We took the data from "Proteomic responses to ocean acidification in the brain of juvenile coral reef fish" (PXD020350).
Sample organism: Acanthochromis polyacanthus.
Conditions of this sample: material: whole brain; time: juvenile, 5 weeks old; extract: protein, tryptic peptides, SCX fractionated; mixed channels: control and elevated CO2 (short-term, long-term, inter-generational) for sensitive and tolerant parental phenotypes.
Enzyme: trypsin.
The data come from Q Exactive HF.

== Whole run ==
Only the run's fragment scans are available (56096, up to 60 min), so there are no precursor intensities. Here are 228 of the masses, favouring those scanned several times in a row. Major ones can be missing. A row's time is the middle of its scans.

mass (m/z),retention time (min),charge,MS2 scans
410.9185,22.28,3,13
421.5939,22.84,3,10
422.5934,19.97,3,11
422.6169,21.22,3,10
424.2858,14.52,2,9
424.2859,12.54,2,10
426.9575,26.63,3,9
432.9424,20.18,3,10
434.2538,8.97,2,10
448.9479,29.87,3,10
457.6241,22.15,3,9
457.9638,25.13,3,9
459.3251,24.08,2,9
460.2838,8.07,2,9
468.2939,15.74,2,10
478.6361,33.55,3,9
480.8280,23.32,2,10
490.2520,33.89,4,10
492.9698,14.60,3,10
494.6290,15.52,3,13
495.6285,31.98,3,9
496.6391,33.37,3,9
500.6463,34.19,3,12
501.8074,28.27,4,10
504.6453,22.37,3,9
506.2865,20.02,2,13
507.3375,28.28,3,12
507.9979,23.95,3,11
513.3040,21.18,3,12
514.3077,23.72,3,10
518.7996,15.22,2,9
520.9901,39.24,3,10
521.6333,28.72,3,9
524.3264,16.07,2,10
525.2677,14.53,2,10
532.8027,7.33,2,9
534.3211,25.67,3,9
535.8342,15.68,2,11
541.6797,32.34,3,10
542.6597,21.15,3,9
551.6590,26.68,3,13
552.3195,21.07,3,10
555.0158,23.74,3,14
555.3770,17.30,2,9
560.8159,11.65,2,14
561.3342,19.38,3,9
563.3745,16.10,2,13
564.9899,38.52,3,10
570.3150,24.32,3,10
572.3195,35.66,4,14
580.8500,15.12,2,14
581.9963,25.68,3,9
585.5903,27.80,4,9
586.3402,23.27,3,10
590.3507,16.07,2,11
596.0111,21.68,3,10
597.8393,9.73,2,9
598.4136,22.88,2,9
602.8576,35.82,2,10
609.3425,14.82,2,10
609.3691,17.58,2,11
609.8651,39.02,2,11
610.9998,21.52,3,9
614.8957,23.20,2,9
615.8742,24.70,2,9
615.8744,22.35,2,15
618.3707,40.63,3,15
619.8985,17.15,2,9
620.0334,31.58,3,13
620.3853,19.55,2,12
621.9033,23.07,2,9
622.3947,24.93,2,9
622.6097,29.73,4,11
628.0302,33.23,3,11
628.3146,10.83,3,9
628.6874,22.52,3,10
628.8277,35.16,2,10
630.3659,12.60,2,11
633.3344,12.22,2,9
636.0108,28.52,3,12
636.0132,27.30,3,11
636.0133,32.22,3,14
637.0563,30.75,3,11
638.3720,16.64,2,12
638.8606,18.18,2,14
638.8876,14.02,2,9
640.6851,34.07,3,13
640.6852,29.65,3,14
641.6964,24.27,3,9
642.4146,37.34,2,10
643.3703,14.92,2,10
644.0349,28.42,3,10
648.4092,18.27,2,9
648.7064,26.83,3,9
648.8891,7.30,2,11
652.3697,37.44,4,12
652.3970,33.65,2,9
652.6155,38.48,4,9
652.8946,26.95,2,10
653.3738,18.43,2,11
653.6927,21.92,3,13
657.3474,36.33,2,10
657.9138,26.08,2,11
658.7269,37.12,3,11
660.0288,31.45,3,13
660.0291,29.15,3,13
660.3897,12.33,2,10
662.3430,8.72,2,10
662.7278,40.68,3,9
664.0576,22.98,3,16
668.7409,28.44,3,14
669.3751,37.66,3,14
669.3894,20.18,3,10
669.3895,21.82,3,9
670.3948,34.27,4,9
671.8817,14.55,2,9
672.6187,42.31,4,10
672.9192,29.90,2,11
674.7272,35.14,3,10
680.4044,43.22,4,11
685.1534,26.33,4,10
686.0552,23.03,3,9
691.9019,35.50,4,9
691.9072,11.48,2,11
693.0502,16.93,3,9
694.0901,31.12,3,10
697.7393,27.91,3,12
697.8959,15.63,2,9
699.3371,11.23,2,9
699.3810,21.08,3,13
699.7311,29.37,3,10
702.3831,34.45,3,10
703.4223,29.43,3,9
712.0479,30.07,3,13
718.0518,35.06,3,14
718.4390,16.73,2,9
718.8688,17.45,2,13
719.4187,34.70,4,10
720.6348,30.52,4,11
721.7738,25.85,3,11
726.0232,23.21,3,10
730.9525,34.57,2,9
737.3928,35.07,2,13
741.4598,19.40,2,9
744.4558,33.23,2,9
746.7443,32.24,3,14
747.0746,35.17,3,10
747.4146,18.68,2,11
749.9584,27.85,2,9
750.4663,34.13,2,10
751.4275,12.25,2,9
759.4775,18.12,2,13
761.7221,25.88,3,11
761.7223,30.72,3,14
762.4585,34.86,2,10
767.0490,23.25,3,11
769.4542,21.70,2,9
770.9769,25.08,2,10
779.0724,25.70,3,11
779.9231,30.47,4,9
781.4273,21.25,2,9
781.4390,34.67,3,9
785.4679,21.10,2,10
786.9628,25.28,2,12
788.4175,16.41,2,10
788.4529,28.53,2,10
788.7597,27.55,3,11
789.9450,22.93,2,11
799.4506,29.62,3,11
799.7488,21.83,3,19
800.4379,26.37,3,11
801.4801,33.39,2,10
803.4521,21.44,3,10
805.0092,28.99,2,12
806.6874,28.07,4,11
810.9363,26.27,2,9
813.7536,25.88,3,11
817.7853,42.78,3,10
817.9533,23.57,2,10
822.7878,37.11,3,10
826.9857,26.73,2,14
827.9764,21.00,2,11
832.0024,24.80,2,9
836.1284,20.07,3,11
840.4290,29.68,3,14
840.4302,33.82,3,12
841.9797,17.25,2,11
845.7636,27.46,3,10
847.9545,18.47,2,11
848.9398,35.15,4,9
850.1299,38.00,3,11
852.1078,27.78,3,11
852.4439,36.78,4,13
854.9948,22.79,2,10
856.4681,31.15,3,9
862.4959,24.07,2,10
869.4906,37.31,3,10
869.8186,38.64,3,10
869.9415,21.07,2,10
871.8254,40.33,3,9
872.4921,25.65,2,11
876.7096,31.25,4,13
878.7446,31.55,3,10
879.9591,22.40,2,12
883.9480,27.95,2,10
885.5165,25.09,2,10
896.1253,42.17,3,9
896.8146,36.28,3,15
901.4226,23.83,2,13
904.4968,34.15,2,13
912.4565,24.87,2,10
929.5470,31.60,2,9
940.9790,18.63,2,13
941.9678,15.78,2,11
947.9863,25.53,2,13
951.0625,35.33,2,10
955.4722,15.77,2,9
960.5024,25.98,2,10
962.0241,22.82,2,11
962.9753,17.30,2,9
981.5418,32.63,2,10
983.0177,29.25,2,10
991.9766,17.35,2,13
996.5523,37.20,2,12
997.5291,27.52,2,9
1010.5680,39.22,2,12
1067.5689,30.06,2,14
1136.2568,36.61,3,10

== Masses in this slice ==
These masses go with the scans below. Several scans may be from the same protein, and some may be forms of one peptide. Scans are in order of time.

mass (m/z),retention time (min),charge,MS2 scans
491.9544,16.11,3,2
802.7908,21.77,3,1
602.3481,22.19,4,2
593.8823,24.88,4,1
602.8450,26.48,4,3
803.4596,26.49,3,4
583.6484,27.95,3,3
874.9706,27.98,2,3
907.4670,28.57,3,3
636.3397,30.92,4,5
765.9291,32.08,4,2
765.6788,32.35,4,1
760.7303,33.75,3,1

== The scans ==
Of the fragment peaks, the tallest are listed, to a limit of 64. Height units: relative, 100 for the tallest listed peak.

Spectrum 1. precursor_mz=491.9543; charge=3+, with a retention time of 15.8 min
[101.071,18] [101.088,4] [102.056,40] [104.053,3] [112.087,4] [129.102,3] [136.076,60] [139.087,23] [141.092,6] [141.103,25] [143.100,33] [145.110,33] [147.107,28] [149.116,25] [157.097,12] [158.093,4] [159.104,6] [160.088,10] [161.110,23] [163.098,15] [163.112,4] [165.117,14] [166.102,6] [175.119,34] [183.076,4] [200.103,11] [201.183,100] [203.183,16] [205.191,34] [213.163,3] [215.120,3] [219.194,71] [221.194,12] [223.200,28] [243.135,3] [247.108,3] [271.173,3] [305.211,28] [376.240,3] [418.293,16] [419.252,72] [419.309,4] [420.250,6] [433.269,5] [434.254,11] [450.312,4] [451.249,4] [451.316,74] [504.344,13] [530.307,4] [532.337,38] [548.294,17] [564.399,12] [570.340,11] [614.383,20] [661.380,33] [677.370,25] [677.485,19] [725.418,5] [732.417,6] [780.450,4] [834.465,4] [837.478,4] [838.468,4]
Marked peaks: y_1 +K[iTRAQ8plex] = 451.316; y_2 +Y = 614.383; b_1 +[iTRAQ8plex]-N = 419.252; b_2 +L = 532.337; b_3 +E = 661.380; b_4 +A = 732.417; y_3-NH3 = 725.418; a_2 = 504.344; imm Q = 101.071; imm E = 102.056; imm Y = 136.076; cleaved tag = 305.211
Best candidate: [iTRAQ8plex]-NLEAQYK[iTRAQ8plex]
P(correct): 99%
From: Septin (A0A3Q1G0U5)

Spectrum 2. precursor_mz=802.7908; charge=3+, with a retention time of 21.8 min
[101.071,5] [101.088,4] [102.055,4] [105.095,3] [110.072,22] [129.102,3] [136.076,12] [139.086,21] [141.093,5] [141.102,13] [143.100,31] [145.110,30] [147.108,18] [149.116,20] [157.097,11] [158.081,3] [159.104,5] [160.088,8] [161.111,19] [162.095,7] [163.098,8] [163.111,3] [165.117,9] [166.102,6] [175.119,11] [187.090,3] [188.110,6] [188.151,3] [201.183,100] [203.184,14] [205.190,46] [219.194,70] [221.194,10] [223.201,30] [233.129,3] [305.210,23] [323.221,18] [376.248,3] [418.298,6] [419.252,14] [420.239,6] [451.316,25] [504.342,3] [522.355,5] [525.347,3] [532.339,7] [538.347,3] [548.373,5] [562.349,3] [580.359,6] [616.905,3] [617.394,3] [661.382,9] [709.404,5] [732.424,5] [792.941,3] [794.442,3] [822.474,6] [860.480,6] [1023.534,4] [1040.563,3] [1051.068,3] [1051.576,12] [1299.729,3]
Relative to scan 1, the neutral mass is about 932.51 Da heavier. Shared peaks include that scan's b_1, b_2, b_3, b_4 and y_1.
Marked peaks: y_1 +K[iTRAQ8plex] = 451.316; y_2 +E = 580.359; y_3 +E = 709.404; y_4 +L = 822.474; b_1 +[iTRAQ8plex]-N = 419.252; b_2 +L = 532.339; b_3 +E = 661.382; b_4 +A = 732.424; b_5 +Q = 860.480; b_6 +Y = 1023.534; b_8^2 +K[iTRAQ8plex]E = 792.941; y_2-H2O = 562.349; a_2 = 504.342; imm Q = 101.071; imm E = 102.055; imm Y = 136.076; cleaved tag = 305.210
Best candidate: [iTRAQ8plex]-NLEAQYK[iTRAQ8plex]ELEEK[iTRAQ8plex]
P(correct): 90%
From: Septin (A0A3Q1G0U5)

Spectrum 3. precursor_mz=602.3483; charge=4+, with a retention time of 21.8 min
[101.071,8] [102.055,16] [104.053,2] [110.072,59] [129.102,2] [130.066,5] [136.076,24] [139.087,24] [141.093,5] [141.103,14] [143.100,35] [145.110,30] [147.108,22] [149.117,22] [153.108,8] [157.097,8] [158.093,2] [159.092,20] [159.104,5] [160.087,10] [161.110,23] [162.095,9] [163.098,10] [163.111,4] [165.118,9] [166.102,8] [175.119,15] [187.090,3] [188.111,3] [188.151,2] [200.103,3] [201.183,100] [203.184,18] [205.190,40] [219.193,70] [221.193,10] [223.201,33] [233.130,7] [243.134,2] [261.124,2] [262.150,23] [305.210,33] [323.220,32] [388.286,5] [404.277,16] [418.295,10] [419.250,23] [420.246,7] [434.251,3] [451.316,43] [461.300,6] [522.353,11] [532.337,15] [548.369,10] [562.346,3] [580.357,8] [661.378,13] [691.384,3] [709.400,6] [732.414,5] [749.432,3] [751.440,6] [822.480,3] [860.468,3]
The same neutral mass as scan 2, in a different charge state and at about the same time. The peaks in common include that scan's b_2, b_3, b_4, b_5, y_1, y_2, y_3 and y_4.
Marked peaks: y_1 +K[iTRAQ8plex] = 451.316; y_2 +E = 580.357; y_3 +E = 709.400; y_4 +L = 822.480; b_1 +[iTRAQ8plex]-N = 419.250; b_2 +L = 532.337; b_3 +E = 661.378; b_4 +A = 732.414; b_5 +Q = 860.468; y_2-H2O = 562.346; y_3-H2O = 691.384; imm Q = 101.071; imm E = 102.055; imm Y = 136.076; cleaved tag = 305.210
Best candidate: [iTRAQ8plex]-NLEAQYK[iTRAQ8plex]ELEEK[iTRAQ8plex]
P(correct): 99%
From: Septin (A0A3Q1G0U5)

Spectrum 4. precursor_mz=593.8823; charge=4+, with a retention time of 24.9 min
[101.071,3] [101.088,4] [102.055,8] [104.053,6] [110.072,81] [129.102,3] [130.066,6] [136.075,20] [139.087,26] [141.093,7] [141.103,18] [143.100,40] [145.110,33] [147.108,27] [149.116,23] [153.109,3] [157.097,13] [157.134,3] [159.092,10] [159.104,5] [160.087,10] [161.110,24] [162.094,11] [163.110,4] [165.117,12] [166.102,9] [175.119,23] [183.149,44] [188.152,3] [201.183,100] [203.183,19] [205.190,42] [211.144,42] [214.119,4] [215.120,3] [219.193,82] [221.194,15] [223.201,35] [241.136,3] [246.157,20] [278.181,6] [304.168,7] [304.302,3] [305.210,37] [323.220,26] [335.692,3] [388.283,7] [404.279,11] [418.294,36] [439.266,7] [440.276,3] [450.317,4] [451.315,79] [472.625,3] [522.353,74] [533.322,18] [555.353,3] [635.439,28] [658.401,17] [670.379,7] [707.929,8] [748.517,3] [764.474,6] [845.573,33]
Marked peaks: y_1 +K[iTRAQ8plex] = 451.315; y_2 +A = 522.353; y_3 +I = 635.439; y_4 +L = 748.517; y_5 +P = 845.573; b_1 +[iTRAQ8plex]-L = 418.294; b_2 +H = 555.353; b_2^2 = 278.181; b_3 +D = 670.379; b_3^2 = 335.692; b_6^2 +K[iTRAQ8plex]VN = 658.401; b_6^3 = 439.266; b_7^2 +V = 707.929; b_8^2 +I = 764.474; imm H = 110.072; cleaved tag = 305.210
Best candidate: [iTRAQ8plex]-LHDK[iTRAQ8plex]VNVIPLIAK[iTRAQ8plex]
P(correct): 99%
From: Septin (A0A3Q1G0U5)

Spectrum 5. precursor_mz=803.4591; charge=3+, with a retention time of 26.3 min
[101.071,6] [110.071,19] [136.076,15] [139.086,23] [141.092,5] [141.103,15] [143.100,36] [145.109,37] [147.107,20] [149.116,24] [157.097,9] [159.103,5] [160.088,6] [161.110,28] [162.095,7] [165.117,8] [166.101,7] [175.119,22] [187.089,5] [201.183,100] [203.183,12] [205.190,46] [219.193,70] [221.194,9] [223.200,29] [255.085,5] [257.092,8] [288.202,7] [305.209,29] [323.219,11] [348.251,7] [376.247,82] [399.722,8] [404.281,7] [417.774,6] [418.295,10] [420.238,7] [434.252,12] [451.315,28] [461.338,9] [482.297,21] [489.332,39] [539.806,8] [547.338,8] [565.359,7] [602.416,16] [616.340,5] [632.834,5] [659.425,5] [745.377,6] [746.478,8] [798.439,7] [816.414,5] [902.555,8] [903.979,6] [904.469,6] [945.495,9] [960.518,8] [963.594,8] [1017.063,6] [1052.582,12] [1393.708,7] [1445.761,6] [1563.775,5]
Marked peaks: y_1 +K[iTRAQ8plex] = 451.315; y_2 +N = 565.359; y_4^2 +RL = 417.774; y_5 +E = 963.594; y_5^2 = 482.297; y_6^2 +D = 539.806; y_8^2 +AD = 632.834; y_9 +E = 1393.708; y_14^2 = 903.979; y_15^2 +L = 960.518; y_16^2 +I = 1017.063; b_1 +[iTRAQ8plex]-A = 376.247; b_2 +I = 489.332; b_3 +L = 602.416; b_5 +GS = 746.478; b_7 +VG = 902.555; b_12 = 1445.761; a_1 = 348.251; a_2 = 461.338; cleaved tag = 305.209
Best candidate: [iTRAQ8plex]-AILGSVGIEADDERLNK[iTRAQ8plex]
P(correct): 99%
From: Large ribosomal subunit protein P2 (A0A3Q1GGV1)

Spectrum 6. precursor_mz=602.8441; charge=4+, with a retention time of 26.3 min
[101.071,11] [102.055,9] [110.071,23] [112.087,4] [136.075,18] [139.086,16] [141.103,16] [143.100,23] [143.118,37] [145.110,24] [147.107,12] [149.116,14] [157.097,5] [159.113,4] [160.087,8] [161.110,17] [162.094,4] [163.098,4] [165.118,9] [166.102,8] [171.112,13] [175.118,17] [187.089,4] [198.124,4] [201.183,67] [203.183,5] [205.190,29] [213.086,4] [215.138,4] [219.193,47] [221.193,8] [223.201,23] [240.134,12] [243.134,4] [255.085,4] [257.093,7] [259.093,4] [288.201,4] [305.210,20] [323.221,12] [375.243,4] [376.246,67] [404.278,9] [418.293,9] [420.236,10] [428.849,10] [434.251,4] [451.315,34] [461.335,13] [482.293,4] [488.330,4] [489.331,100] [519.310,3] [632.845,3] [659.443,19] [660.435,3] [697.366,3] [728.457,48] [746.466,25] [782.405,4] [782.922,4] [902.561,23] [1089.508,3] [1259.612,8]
Same neutral mass as scan 5, in a different charge state and at about the same time. Shared peaks include scan 5's b_1, b_2, b_5, b_7, y_1, y_5^2 and y_8^2.
Marked peaks: y_1 +K[iTRAQ8plex] = 451.315; y_5^2 = 482.293; y_8^2 +ADD = 632.845; y_9^2 +E = 697.366; y_11^2 +GI = 782.405; b_1 +[iTRAQ8plex]-A = 376.246; b_2 +I = 489.331; b_4 +LG = 659.443; b_5 +S = 746.466; b_7 +VG = 902.561; y_3-H2O = 660.435; b_5-H2O = 728.457; a_2 = 461.335; imm E = 102.055; imm R-NH3 = 112.087; cleaved tag = 305.210
Best candidate: [iTRAQ8plex]-AILGSVGIEADDERLNK[iTRAQ8plex]
P(correct): 99%
From: Large ribosomal subunit protein P2 (A0A3Q1GGV1)

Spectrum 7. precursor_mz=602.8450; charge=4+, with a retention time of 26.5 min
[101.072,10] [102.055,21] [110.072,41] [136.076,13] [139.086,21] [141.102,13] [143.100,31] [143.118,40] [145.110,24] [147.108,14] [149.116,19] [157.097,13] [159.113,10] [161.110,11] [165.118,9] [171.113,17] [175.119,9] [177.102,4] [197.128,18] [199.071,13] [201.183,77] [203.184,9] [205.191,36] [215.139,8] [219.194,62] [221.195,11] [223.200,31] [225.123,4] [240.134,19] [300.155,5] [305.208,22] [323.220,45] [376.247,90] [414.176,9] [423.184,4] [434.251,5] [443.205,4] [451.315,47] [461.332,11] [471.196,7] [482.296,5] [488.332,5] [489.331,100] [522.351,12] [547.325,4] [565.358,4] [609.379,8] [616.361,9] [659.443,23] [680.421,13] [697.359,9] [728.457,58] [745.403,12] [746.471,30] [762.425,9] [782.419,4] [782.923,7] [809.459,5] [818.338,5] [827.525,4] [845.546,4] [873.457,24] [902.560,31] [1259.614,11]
The same precursor as scan 6 and at about the same time. The peaks in common include that scan's b_2, b_4, b_5, b_7, y_1, y_5^2, y_9^2 and y_11^2.
Marked peaks: y_1 +K[iTRAQ8plex] = 451.315; y_2 +N = 565.358; y_5^2 +ERL = 482.296; y_9^2 = 697.359; y_11^2 +GI = 782.419; b_1 +[iTRAQ8plex]-A = 376.247; b_2 +I = 489.331; b_4 +LG = 659.443; b_5 +S = 746.471; b_6 +V = 845.546; b_7 +G = 902.560; y_10-NH3^2 = 745.403; b_5-H2O = 728.457; b_6-H2O = 827.525; a_2 = 461.332; GIE internal = 300.155; imm E = 102.055; y_11^2 13C = 782.923
Best candidate: [iTRAQ8plex]-AILGSVGIEADDERLNK[iTRAQ8plex]
P(correct): 99%
From: Large ribosomal subunit protein P2 (A0A3Q1GGV1)

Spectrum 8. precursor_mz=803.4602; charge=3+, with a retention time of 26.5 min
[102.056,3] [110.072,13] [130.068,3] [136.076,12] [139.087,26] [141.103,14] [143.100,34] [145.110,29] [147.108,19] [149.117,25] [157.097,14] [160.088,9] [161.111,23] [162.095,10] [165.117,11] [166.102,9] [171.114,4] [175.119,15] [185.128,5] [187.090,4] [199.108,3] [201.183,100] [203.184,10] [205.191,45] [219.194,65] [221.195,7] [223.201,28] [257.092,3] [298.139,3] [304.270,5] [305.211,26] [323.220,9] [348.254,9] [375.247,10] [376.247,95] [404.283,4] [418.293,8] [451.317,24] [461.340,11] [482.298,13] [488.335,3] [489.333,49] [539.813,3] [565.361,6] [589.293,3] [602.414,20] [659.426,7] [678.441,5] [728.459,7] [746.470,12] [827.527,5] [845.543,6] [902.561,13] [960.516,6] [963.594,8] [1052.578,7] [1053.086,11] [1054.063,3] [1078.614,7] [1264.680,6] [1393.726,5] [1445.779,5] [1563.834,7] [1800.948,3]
Same precursor as scan 5 and at about the same time. The peaks in common include that scan's b_12, y_1, y_2, y_5, y_5^2, y_6^2, y_9 and y_15^2.
Marked peaks: y_1 +K[iTRAQ8plex] = 451.317; y_2 +N = 565.361; y_3 +L = 678.441; y_5 +ER = 963.594; y_5^2 = 482.298; y_6 +D = 1078.614; y_6^2 = 539.813; y_8 +AD = 1264.680; y_9 +E = 1393.726; y_11 +GI = 1563.834; y_15^2 = 960.516; b_1 +[iTRAQ8plex]-A = 376.247; b_2 +I = 489.333; b_3 +L = 602.414; b_5 +GS = 746.470; b_6 +V = 845.543; b_7 +G = 902.561; b_12 = 1445.779; b_5-H2O = 728.459; b_6-H2O = 827.527; a_1 = 348.254; a_2 = 461.340; imm E = 102.056; cleaved tag = 305.211
Best candidate: [iTRAQ8plex]-AILGSVGIEADDERLNK[iTRAQ8plex]
P(correct): 99%
From: Large ribosomal subunit protein P2 (A0A3Q1GGV1)

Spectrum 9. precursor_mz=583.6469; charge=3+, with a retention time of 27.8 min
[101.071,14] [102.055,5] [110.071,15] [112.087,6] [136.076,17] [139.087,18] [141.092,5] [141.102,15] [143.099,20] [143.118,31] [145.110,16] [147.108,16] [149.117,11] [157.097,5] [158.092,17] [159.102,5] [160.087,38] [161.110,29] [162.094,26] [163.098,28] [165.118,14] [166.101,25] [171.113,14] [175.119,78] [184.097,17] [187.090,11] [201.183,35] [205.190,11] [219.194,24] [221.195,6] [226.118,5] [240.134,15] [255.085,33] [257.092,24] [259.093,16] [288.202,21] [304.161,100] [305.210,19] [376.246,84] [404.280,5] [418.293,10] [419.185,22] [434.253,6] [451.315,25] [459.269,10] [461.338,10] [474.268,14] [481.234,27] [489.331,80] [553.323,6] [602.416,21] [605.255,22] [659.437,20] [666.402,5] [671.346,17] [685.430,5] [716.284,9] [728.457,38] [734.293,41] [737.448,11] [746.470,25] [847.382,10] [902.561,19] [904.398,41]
Relative to scan 6, this peptide measures about 659.43 Da lighter. Shared peaks include scan 6's b_1, b_2, b_4, b_5 and b_7.
Marked peaks: y_1 +R = 175.119; y_2 +E = 304.161; y_3 +D = 419.185; y_5 +AD = 605.255; y_6 +E = 734.293; y_7 +I = 847.382; y_8 +G = 904.398; b_1 +[iTRAQ8plex]-A = 376.246; b_2 +I = 489.331; b_3 +L = 602.416; b_4 +G = 659.437; b_5 +S = 746.470; b_7 +VG = 902.561; y_1-NH3 = 158.092; y_4-NH3^2 = 259.093; y_6-H2O = 716.284; b_5-H2O = 728.457; a_2 = 461.338; LG-CO internal = 143.118; VG internal = 157.097; LG internal = 171.113; imm E = 102.055; imm R-NH3 = 112.087; cleaved tag = 305.210
Best candidate: [iTRAQ8plex]-AILGSVGIEADDER
P(correct): 99%
From: Large ribosomal subunit protein P2 (A0A3Q1GGV1)

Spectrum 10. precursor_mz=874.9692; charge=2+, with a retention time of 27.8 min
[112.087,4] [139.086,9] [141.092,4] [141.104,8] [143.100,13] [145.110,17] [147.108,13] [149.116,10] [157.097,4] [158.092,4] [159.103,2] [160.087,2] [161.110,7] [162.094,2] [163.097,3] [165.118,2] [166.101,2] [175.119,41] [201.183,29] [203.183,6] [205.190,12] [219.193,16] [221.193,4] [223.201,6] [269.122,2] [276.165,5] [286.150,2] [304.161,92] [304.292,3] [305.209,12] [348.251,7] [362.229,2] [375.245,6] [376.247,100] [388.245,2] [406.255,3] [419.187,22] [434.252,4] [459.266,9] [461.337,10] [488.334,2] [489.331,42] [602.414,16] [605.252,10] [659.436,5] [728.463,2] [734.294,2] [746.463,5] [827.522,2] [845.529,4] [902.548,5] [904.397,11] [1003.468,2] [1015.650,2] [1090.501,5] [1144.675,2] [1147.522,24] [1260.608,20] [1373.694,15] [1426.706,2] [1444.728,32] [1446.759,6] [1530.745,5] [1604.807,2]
Same neutral mass as scan 9, in a different charge state and at about the same time. Shared peaks include scan 9's b_5, b_7, y_1, y_2, y_3, y_5, y_6 and y_8.
Marked peaks: y_1 +R = 175.119; y_2 +E = 304.161; y_3 +D = 419.187; y_5 +AD = 605.252; y_6 +E = 734.294; y_8 +GI = 904.397; y_9 +V = 1003.468; y_10 +S = 1090.501; y_11 +G = 1147.522; y_12 +L = 1260.608; y_13 +I = 1373.694; b_1 +[iTRAQ8plex]-A = 376.247; b_2 +I = 489.331; b_3 +L = 602.414; b_4 +G = 659.436; b_5 +S = 746.463; b_6 +V = 845.529; b_7 +G = 902.548; b_8 +I = 1015.650; b_9 +E = 1144.675; y_1-NH3 = 158.092; y_2-H2O = 286.150; b_5-H2O = 728.463; b_6-H2O = 827.522; a_1 = 348.251; a_2 = 461.337; VG internal = 157.097; imm R-NH3 = 112.087
Best candidate: [iTRAQ8plex]-AILGSVGIEADDER
P(correct): 99%
From: Large ribosomal subunit protein P2 (A0A3Q1GGV1)

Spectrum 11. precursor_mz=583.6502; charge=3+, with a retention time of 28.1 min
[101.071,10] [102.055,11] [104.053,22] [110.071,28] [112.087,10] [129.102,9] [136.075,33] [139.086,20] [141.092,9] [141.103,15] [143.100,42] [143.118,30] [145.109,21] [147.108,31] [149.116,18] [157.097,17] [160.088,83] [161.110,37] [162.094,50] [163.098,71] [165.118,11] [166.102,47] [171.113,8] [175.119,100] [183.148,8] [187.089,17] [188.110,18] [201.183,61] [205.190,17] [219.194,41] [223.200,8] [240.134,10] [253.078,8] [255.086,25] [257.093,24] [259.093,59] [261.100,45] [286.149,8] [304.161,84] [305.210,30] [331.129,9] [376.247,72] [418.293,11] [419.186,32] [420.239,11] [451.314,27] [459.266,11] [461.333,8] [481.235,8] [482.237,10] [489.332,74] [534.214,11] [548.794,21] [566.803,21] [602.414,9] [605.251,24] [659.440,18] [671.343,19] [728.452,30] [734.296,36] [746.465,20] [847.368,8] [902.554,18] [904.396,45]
The same neutral mass as scan 10, in a different charge state and at about the same time. Shared peaks include that scan's b_5, b_7, y_1, y_2, y_3, y_5, y_6 and y_8.
Marked peaks: y_1 +R = 175.119; y_2 +E = 304.161; y_3 +D = 419.186; y_4 +D = 534.214; y_5 +A = 605.251; y_6 +E = 734.296; y_7 +I = 847.368; y_8 +G = 904.396; b_1 +[iTRAQ8plex]-A = 376.247; b_2 +I = 489.332; b_3 +L = 602.414; b_4 +G = 659.440; b_5 +S = 746.465; b_7 +VG = 902.554; y_2-H2O = 286.149; b_5-H2O = 728.452; a_2 = 461.333; imm E = 102.055; imm R-NH3 = 112.087; cleaved tag = 305.210
Best candidate: [iTRAQ8plex]-AILGSVGIEADDER
P(correct): 99%
From: Large ribosomal subunit protein P2 (A0A3Q1GGV1)

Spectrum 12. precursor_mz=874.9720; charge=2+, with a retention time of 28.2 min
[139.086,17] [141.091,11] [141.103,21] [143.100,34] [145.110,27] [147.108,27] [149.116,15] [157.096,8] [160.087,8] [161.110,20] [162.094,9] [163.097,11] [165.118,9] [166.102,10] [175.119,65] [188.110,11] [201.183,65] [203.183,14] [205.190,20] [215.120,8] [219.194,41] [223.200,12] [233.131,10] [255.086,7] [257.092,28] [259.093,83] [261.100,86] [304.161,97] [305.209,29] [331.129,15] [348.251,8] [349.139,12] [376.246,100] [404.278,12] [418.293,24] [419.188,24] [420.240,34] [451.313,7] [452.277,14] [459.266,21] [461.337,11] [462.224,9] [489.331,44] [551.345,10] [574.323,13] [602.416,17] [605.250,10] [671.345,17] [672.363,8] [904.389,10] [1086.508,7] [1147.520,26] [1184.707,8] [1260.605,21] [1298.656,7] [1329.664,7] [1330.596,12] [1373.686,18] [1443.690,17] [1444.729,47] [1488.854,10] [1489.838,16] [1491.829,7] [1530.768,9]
Same neutral mass as scan 11, in a different charge state and at about the same time. The peaks in common include scan 11's b_1, b_2, b_3, y_1, y_2, y_3, y_5 and y_8.
Marked peaks: y_1 +R = 175.119; y_2 +E = 304.161; y_3 +D = 419.188; y_5 +AD = 605.250; y_8 +GIE = 904.389; y_11 +GSV = 1147.520; y_12 +L = 1260.605; y_13 +I = 1373.686; b_1 +[iTRAQ8plex]-A = 376.246; b_2 +I = 489.331; b_3 +L = 602.416; a_1 = 348.251; a_2 = 461.337; cleaved tag = 305.209
Best candidate: [iTRAQ8plex]-AILGSVGIEADDER
P(correct): 99%
From: Large ribosomal subunit protein P2 (A0A3Q1GGV1)

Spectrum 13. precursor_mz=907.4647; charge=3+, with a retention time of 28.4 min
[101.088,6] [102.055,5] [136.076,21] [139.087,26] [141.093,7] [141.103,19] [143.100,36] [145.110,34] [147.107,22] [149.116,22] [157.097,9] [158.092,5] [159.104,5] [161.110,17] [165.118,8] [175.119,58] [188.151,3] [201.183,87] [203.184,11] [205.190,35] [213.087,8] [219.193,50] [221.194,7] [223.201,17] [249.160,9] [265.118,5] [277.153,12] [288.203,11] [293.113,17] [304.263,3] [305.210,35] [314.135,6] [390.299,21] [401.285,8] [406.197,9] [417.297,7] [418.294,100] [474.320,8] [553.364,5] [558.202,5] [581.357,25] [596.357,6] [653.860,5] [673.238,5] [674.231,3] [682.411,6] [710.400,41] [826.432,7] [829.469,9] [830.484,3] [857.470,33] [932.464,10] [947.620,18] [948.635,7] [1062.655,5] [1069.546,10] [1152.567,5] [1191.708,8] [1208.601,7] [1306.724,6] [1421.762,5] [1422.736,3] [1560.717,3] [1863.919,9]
Marked peaks: y_1 +R = 175.119; y_2 +I = 288.203; y_3 +L = 401.285; y_4^2 +K[iTRAQ8plex] = 417.297; y_5 +N = 947.620; y_5^2 = 474.320; y_6 +D = 1062.655; y_7 +E = 1191.708; y_7^2 = 596.357; y_8 +D = 1306.724; y_8^2 = 653.860; y_9 +D = 1421.762; y_11^2 +TE = 826.432; y_13 +PD = 1863.919; y_13^2 = 932.464; b_1 +[iTRAQ8plex]-I = 418.294; b_2 +Y = 581.357; b_3 +E = 710.400; b_4 +F = 857.470; b_6 +PD = 1069.546; y_1-NH3 = 158.092; b_15-NH3^2 = 1208.601; a_1 = 390.299; a_2 = 553.364; a_3 = 682.411; a_4 = 829.469; PD internal = 213.087; YE-CO internal = 265.118; YE internal = 293.113; PDT internal = 314.135; PDTED internal = 558.202; imm E = 102.055; imm Y = 136.076; cleaved tag = 305.210
Best candidate: [iTRAQ8plex]-IYEFPDTEDDEDNK[iTRAQ8plex]LIR
P(correct): 99%
From: Septin (A0A3Q1G0U5)

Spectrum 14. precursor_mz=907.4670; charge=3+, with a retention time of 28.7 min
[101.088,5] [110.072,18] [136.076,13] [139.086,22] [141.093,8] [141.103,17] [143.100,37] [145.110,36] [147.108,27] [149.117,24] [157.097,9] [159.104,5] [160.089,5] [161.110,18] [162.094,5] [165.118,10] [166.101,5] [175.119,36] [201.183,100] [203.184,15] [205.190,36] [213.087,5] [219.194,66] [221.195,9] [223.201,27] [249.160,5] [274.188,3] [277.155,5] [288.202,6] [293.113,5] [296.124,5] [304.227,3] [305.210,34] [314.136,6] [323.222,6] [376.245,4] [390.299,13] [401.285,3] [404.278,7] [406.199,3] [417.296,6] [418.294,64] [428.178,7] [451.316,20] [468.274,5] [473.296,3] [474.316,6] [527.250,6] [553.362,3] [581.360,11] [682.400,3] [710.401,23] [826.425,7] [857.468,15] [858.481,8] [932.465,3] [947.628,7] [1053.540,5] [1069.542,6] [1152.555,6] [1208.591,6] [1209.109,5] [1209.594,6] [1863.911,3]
Same precursor as scan 13 and at about the same time. Recurring here: that scan's y_2, y_3, y_4^2, y_5, y_5^2, y_11^2, y_13 and y_13^2.
Marked peaks: y_1 +R = 175.119; y_2 +I = 288.202; y_3 +L = 401.285; y_4^2 +K[iTRAQ8plex] = 417.296; y_5 +N = 947.628; y_5^2 = 474.316; y_11^2 = 826.425; y_13 +PD = 1863.911; y_13^2 = 932.465; b_1 +[iTRAQ8plex]-I = 418.294; b_2 +Y = 581.360; b_3 +E = 710.401; b_4 +F = 857.468; b_6 +PD = 1069.542; b_15-NH3^2 = 1208.591; a_1 = 390.299; a_2 = 553.362; a_3 = 682.400; PDT-H2O internal = 296.124; PDT internal = 314.136; imm Y = 136.076; cleaved tag = 305.210
Best candidate: [iTRAQ8plex]-IYEFPDTEDDEDNK[iTRAQ8plex]LIR
P(correct): 99%
From: Septin (A0A3Q1G0U5)

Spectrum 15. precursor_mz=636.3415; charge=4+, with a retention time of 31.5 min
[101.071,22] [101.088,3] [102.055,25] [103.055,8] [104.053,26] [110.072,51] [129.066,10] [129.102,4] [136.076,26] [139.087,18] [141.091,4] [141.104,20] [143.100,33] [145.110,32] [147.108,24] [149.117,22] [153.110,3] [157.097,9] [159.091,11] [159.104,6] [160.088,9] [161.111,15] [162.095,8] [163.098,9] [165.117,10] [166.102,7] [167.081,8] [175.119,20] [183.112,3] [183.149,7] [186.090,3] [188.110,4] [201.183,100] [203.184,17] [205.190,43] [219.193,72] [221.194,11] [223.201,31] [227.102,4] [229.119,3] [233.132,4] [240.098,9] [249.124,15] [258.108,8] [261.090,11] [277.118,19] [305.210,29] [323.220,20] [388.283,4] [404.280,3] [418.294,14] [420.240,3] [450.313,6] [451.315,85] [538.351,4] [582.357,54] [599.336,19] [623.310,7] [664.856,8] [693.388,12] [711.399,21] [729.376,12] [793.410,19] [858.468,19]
Marked peaks: y_1 +K[iTRAQ8plex] = 451.315; y_2 +M = 582.357; y_3 +E = 711.399; y_4 +F = 858.468; b_5^2 = 599.336; b_6^2 +M = 664.856; b_7^2 +E = 729.376; b_8^2 +Q = 793.410; y_3-H2O = 693.388; imm Q = 101.071; imm E = 102.055; imm M = 104.053; cleaved tag = 305.210
Best candidate: [iTRAQ8plex]-K[iTRAQ8plex]MEAEMEQVFEMK[iTRAQ8plex]
P(correct): 99%
From: Septin (A0A3Q1G0U5)

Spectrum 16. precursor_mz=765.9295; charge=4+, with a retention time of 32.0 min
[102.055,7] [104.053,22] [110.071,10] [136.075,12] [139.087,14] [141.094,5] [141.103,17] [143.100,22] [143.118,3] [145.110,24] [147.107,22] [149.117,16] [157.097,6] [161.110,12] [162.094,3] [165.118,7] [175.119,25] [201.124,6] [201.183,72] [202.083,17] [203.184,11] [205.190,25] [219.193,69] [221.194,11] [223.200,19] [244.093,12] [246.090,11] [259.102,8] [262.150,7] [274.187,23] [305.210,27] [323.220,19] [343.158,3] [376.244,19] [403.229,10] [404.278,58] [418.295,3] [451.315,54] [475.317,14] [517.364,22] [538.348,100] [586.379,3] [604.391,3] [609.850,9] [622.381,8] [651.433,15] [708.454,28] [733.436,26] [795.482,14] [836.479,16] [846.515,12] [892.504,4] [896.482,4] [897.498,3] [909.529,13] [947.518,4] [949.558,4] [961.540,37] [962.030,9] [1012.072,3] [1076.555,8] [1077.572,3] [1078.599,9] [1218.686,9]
Marked peaks: y_1 +K[iTRAQ8plex] = 451.315; y_2 +S = 538.348; y_3 +L = 651.433; y_4 +G = 708.454; y_5 +S = 795.482; y_6 +N = 909.529; b_1 +[iTRAQ8plex]-V = 404.278; b_2 +I = 517.364; b_3 +S = 604.391; b_4 +E = 733.436; b_5 +L = 846.515; b_6 +N[Deamidated] = 961.540; y_6-NH3 = 892.504; b_3-H2O = 586.379; NSG internal = 259.102; DIN internal = 343.158; imm E = 102.055; imm M = 104.053; cleaved tag = 305.210
Best candidate: [iTRAQ8plex]-VISELN[Deamidated]GK[iTRAQ8plex]DINEVMNSGLSK[iTRAQ8plex]
P(correct): 60%
Runners-up: [iTRAQ8plex]-VISELNGK[iTRAQ8plex]DIN[Deamidated]EVMNSGLSK[iTRAQ8plex] - 30%
From: Large ribosomal subunit protein P2 (A0A3Q1GGV1)

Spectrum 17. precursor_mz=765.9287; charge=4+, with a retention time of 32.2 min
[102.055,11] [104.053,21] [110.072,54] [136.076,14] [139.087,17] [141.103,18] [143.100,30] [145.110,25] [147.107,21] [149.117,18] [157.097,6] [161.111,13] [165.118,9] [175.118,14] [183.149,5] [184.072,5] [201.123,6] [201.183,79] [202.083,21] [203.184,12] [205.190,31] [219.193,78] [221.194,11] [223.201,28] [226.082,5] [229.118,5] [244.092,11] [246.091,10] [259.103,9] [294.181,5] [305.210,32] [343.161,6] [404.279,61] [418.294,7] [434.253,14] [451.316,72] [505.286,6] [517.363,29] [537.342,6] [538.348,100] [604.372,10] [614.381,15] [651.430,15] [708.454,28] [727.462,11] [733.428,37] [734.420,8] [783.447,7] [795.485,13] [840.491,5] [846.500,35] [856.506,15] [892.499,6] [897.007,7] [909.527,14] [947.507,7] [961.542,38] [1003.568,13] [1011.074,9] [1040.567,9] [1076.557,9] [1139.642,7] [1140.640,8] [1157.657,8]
Marked peaks: y_1 +K[iTRAQ8plex] = 451.316; y_2 +S = 538.348; y_3 +L = 651.430; y_4 +G = 708.454; y_5 +S = 795.485; y_6 +N = 909.527; y_7 +M = 1040.567; y_8 +V = 1139.642; b_1 +[iTRAQ8plex]-V = 404.279; b_2 +I = 517.363; b_6 = 961.542; b_9^2 +GK[iTRAQ8plex]D = 783.447; b_11^2 +IN = 897.007; b_13^2 +EV = 1011.074; y_6-NH3 = 892.499; NSG internal = 259.103; DIN internal = 343.161; imm E = 102.055; imm M = 104.053; cleaved tag = 305.210; y_8 13C = 1140.640
Best candidate: [iTRAQ8plex]-VISELN[Deamidated]GK[iTRAQ8plex]DINEVMNSGLSK[iTRAQ8plex]
P(correct): 90%
From: Large ribosomal subunit protein P2 (A0A3Q1GGV1)

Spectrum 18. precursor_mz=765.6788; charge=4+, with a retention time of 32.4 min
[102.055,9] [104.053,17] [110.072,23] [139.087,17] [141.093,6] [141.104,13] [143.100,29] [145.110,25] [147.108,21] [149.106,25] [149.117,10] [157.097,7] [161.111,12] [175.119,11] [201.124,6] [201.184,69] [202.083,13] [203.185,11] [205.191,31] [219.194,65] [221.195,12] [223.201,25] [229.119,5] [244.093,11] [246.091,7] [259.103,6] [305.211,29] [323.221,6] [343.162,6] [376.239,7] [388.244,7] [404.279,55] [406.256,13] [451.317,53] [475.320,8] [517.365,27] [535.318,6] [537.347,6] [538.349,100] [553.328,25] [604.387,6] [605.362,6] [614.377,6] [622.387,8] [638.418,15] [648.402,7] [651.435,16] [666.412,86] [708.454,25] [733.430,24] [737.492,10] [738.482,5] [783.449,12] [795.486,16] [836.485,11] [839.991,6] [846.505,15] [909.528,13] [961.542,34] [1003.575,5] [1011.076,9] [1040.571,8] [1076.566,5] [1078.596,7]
Relative to scan 17, the neutral mass is about 1.00 Da lighter. The peaks in common include scan 17's b_2, y_1, y_2, y_3, y_4, y_5, y_6 and y_7.
Marked peaks: y_1 +K[iTRAQ8plex] = 451.317; y_2 +S = 538.349; y_3 +L = 651.435; y_4 +G = 708.454; y_5 +S = 795.486; y_6 +N = 909.528; y_7 +M = 1040.571; b_1 +[iTRAQ8plex]-V = 404.279; b_2 +I = 517.365; NSG internal = 259.103; DIN internal = 343.162; imm E = 102.055; imm M = 104.053; cleaved tag = 305.211
Best candidate: [iTRAQ8plex]-VISELNGK[iTRAQ8plex]DINEVMNSGLSK[iTRAQ8plex]
P(correct): 90%
From: Large ribosomal subunit protein P2 (A0A3Q1GGV1)

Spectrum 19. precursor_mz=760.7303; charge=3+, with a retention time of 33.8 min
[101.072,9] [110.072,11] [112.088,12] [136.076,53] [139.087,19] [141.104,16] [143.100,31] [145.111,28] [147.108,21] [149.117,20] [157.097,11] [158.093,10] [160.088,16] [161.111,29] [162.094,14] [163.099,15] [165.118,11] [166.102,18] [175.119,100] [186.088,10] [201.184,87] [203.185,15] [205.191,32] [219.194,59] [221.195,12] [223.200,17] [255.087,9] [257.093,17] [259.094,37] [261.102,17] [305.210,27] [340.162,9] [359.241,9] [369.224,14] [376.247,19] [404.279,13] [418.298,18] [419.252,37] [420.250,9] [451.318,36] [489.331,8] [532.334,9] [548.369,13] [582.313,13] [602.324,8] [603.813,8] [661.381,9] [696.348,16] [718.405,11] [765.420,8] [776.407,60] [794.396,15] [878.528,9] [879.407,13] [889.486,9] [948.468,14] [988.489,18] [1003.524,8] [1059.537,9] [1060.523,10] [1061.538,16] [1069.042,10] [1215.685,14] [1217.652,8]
Marked peaks: no assignments
Best candidate: no peptide assigned

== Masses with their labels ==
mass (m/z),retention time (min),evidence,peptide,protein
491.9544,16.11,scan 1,[iTRAQ8plex]-NLEAQYK[iTRAQ8plex],Septin (A0A3Q1G0U5)
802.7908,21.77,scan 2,[iTRAQ8plex]-NLEAQYK[iTRAQ8plex]ELEEK[iTRAQ8plex],Septin (A0A3Q1G0U5)
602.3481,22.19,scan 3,[iTRAQ8plex]-NLEAQYK[iTRAQ8plex]ELEEK[iTRAQ8plex],Septin (A0A3Q1G0U5)
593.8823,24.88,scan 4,[iTRAQ8plex]-LHDK[iTRAQ8plex]VNVIPLIAK[iTRAQ8plex],Septin (A0A3Q1G0U5)
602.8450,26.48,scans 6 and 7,[iTRAQ8plex]-AILGSVGIEADDERLNK[iTRAQ8plex],Large ribosomal subunit protein P2 (A0A3Q1GGV1)
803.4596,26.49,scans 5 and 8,[iTRAQ8plex]-AILGSVGIEADDERLNK[iTRAQ8plex],Large ribosomal subunit protein P2 (A0A3Q1GGV1)
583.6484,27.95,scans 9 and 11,[iTRAQ8plex]-AILGSVGIEADDER,Large ribosomal subunit protein P2 (A0A3Q1GGV1)
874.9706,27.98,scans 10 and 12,[iTRAQ8plex]-AILGSVGIEADDER,Large ribosomal subunit protein P2 (A0A3Q1GGV1)
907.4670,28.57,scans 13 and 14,[iTRAQ8plex]-IYEFPDTEDDEDNK[iTRAQ8plex]LIR,Septin (A0A3Q1G0U5)
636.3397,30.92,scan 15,[iTRAQ8plex]-K[iTRAQ8plex]MEAEMEQVFEMK[iTRAQ8plex],Septin (A0A3Q1G0U5)
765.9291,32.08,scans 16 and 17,[iTRAQ8plex]-VISELN[Deamidated]GK[iTRAQ8plex]DINEVMNSGLSK[iTRAQ8plex],Large ribosomal subunit protein P2 (A0A3Q1GGV1)
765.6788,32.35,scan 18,[iTRAQ8plex]-VISELNGK[iTRAQ8plex]DINEVMNSGLSK[iTRAQ8plex],Large ribosomal subunit protein P2 (A0A3Q1GGV1)
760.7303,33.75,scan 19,unassigned,-

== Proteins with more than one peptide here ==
- Scans 1, 2, 3, 4, 13, 14 and 15: 5 peptides of Septin (A0A3Q1G0U5). These scans cover residues 182-194, 221-237, 351-363 and 388-399 of its 438 residues.
- Scans 5, 6, 7, 8, 9, 10, 11, 12, 16, 17 and 18: 3 peptides of Large ribosomal subunit protein P2 (A0A3Q1GGV1). These scans cover residues 25-61 of its 115 residues.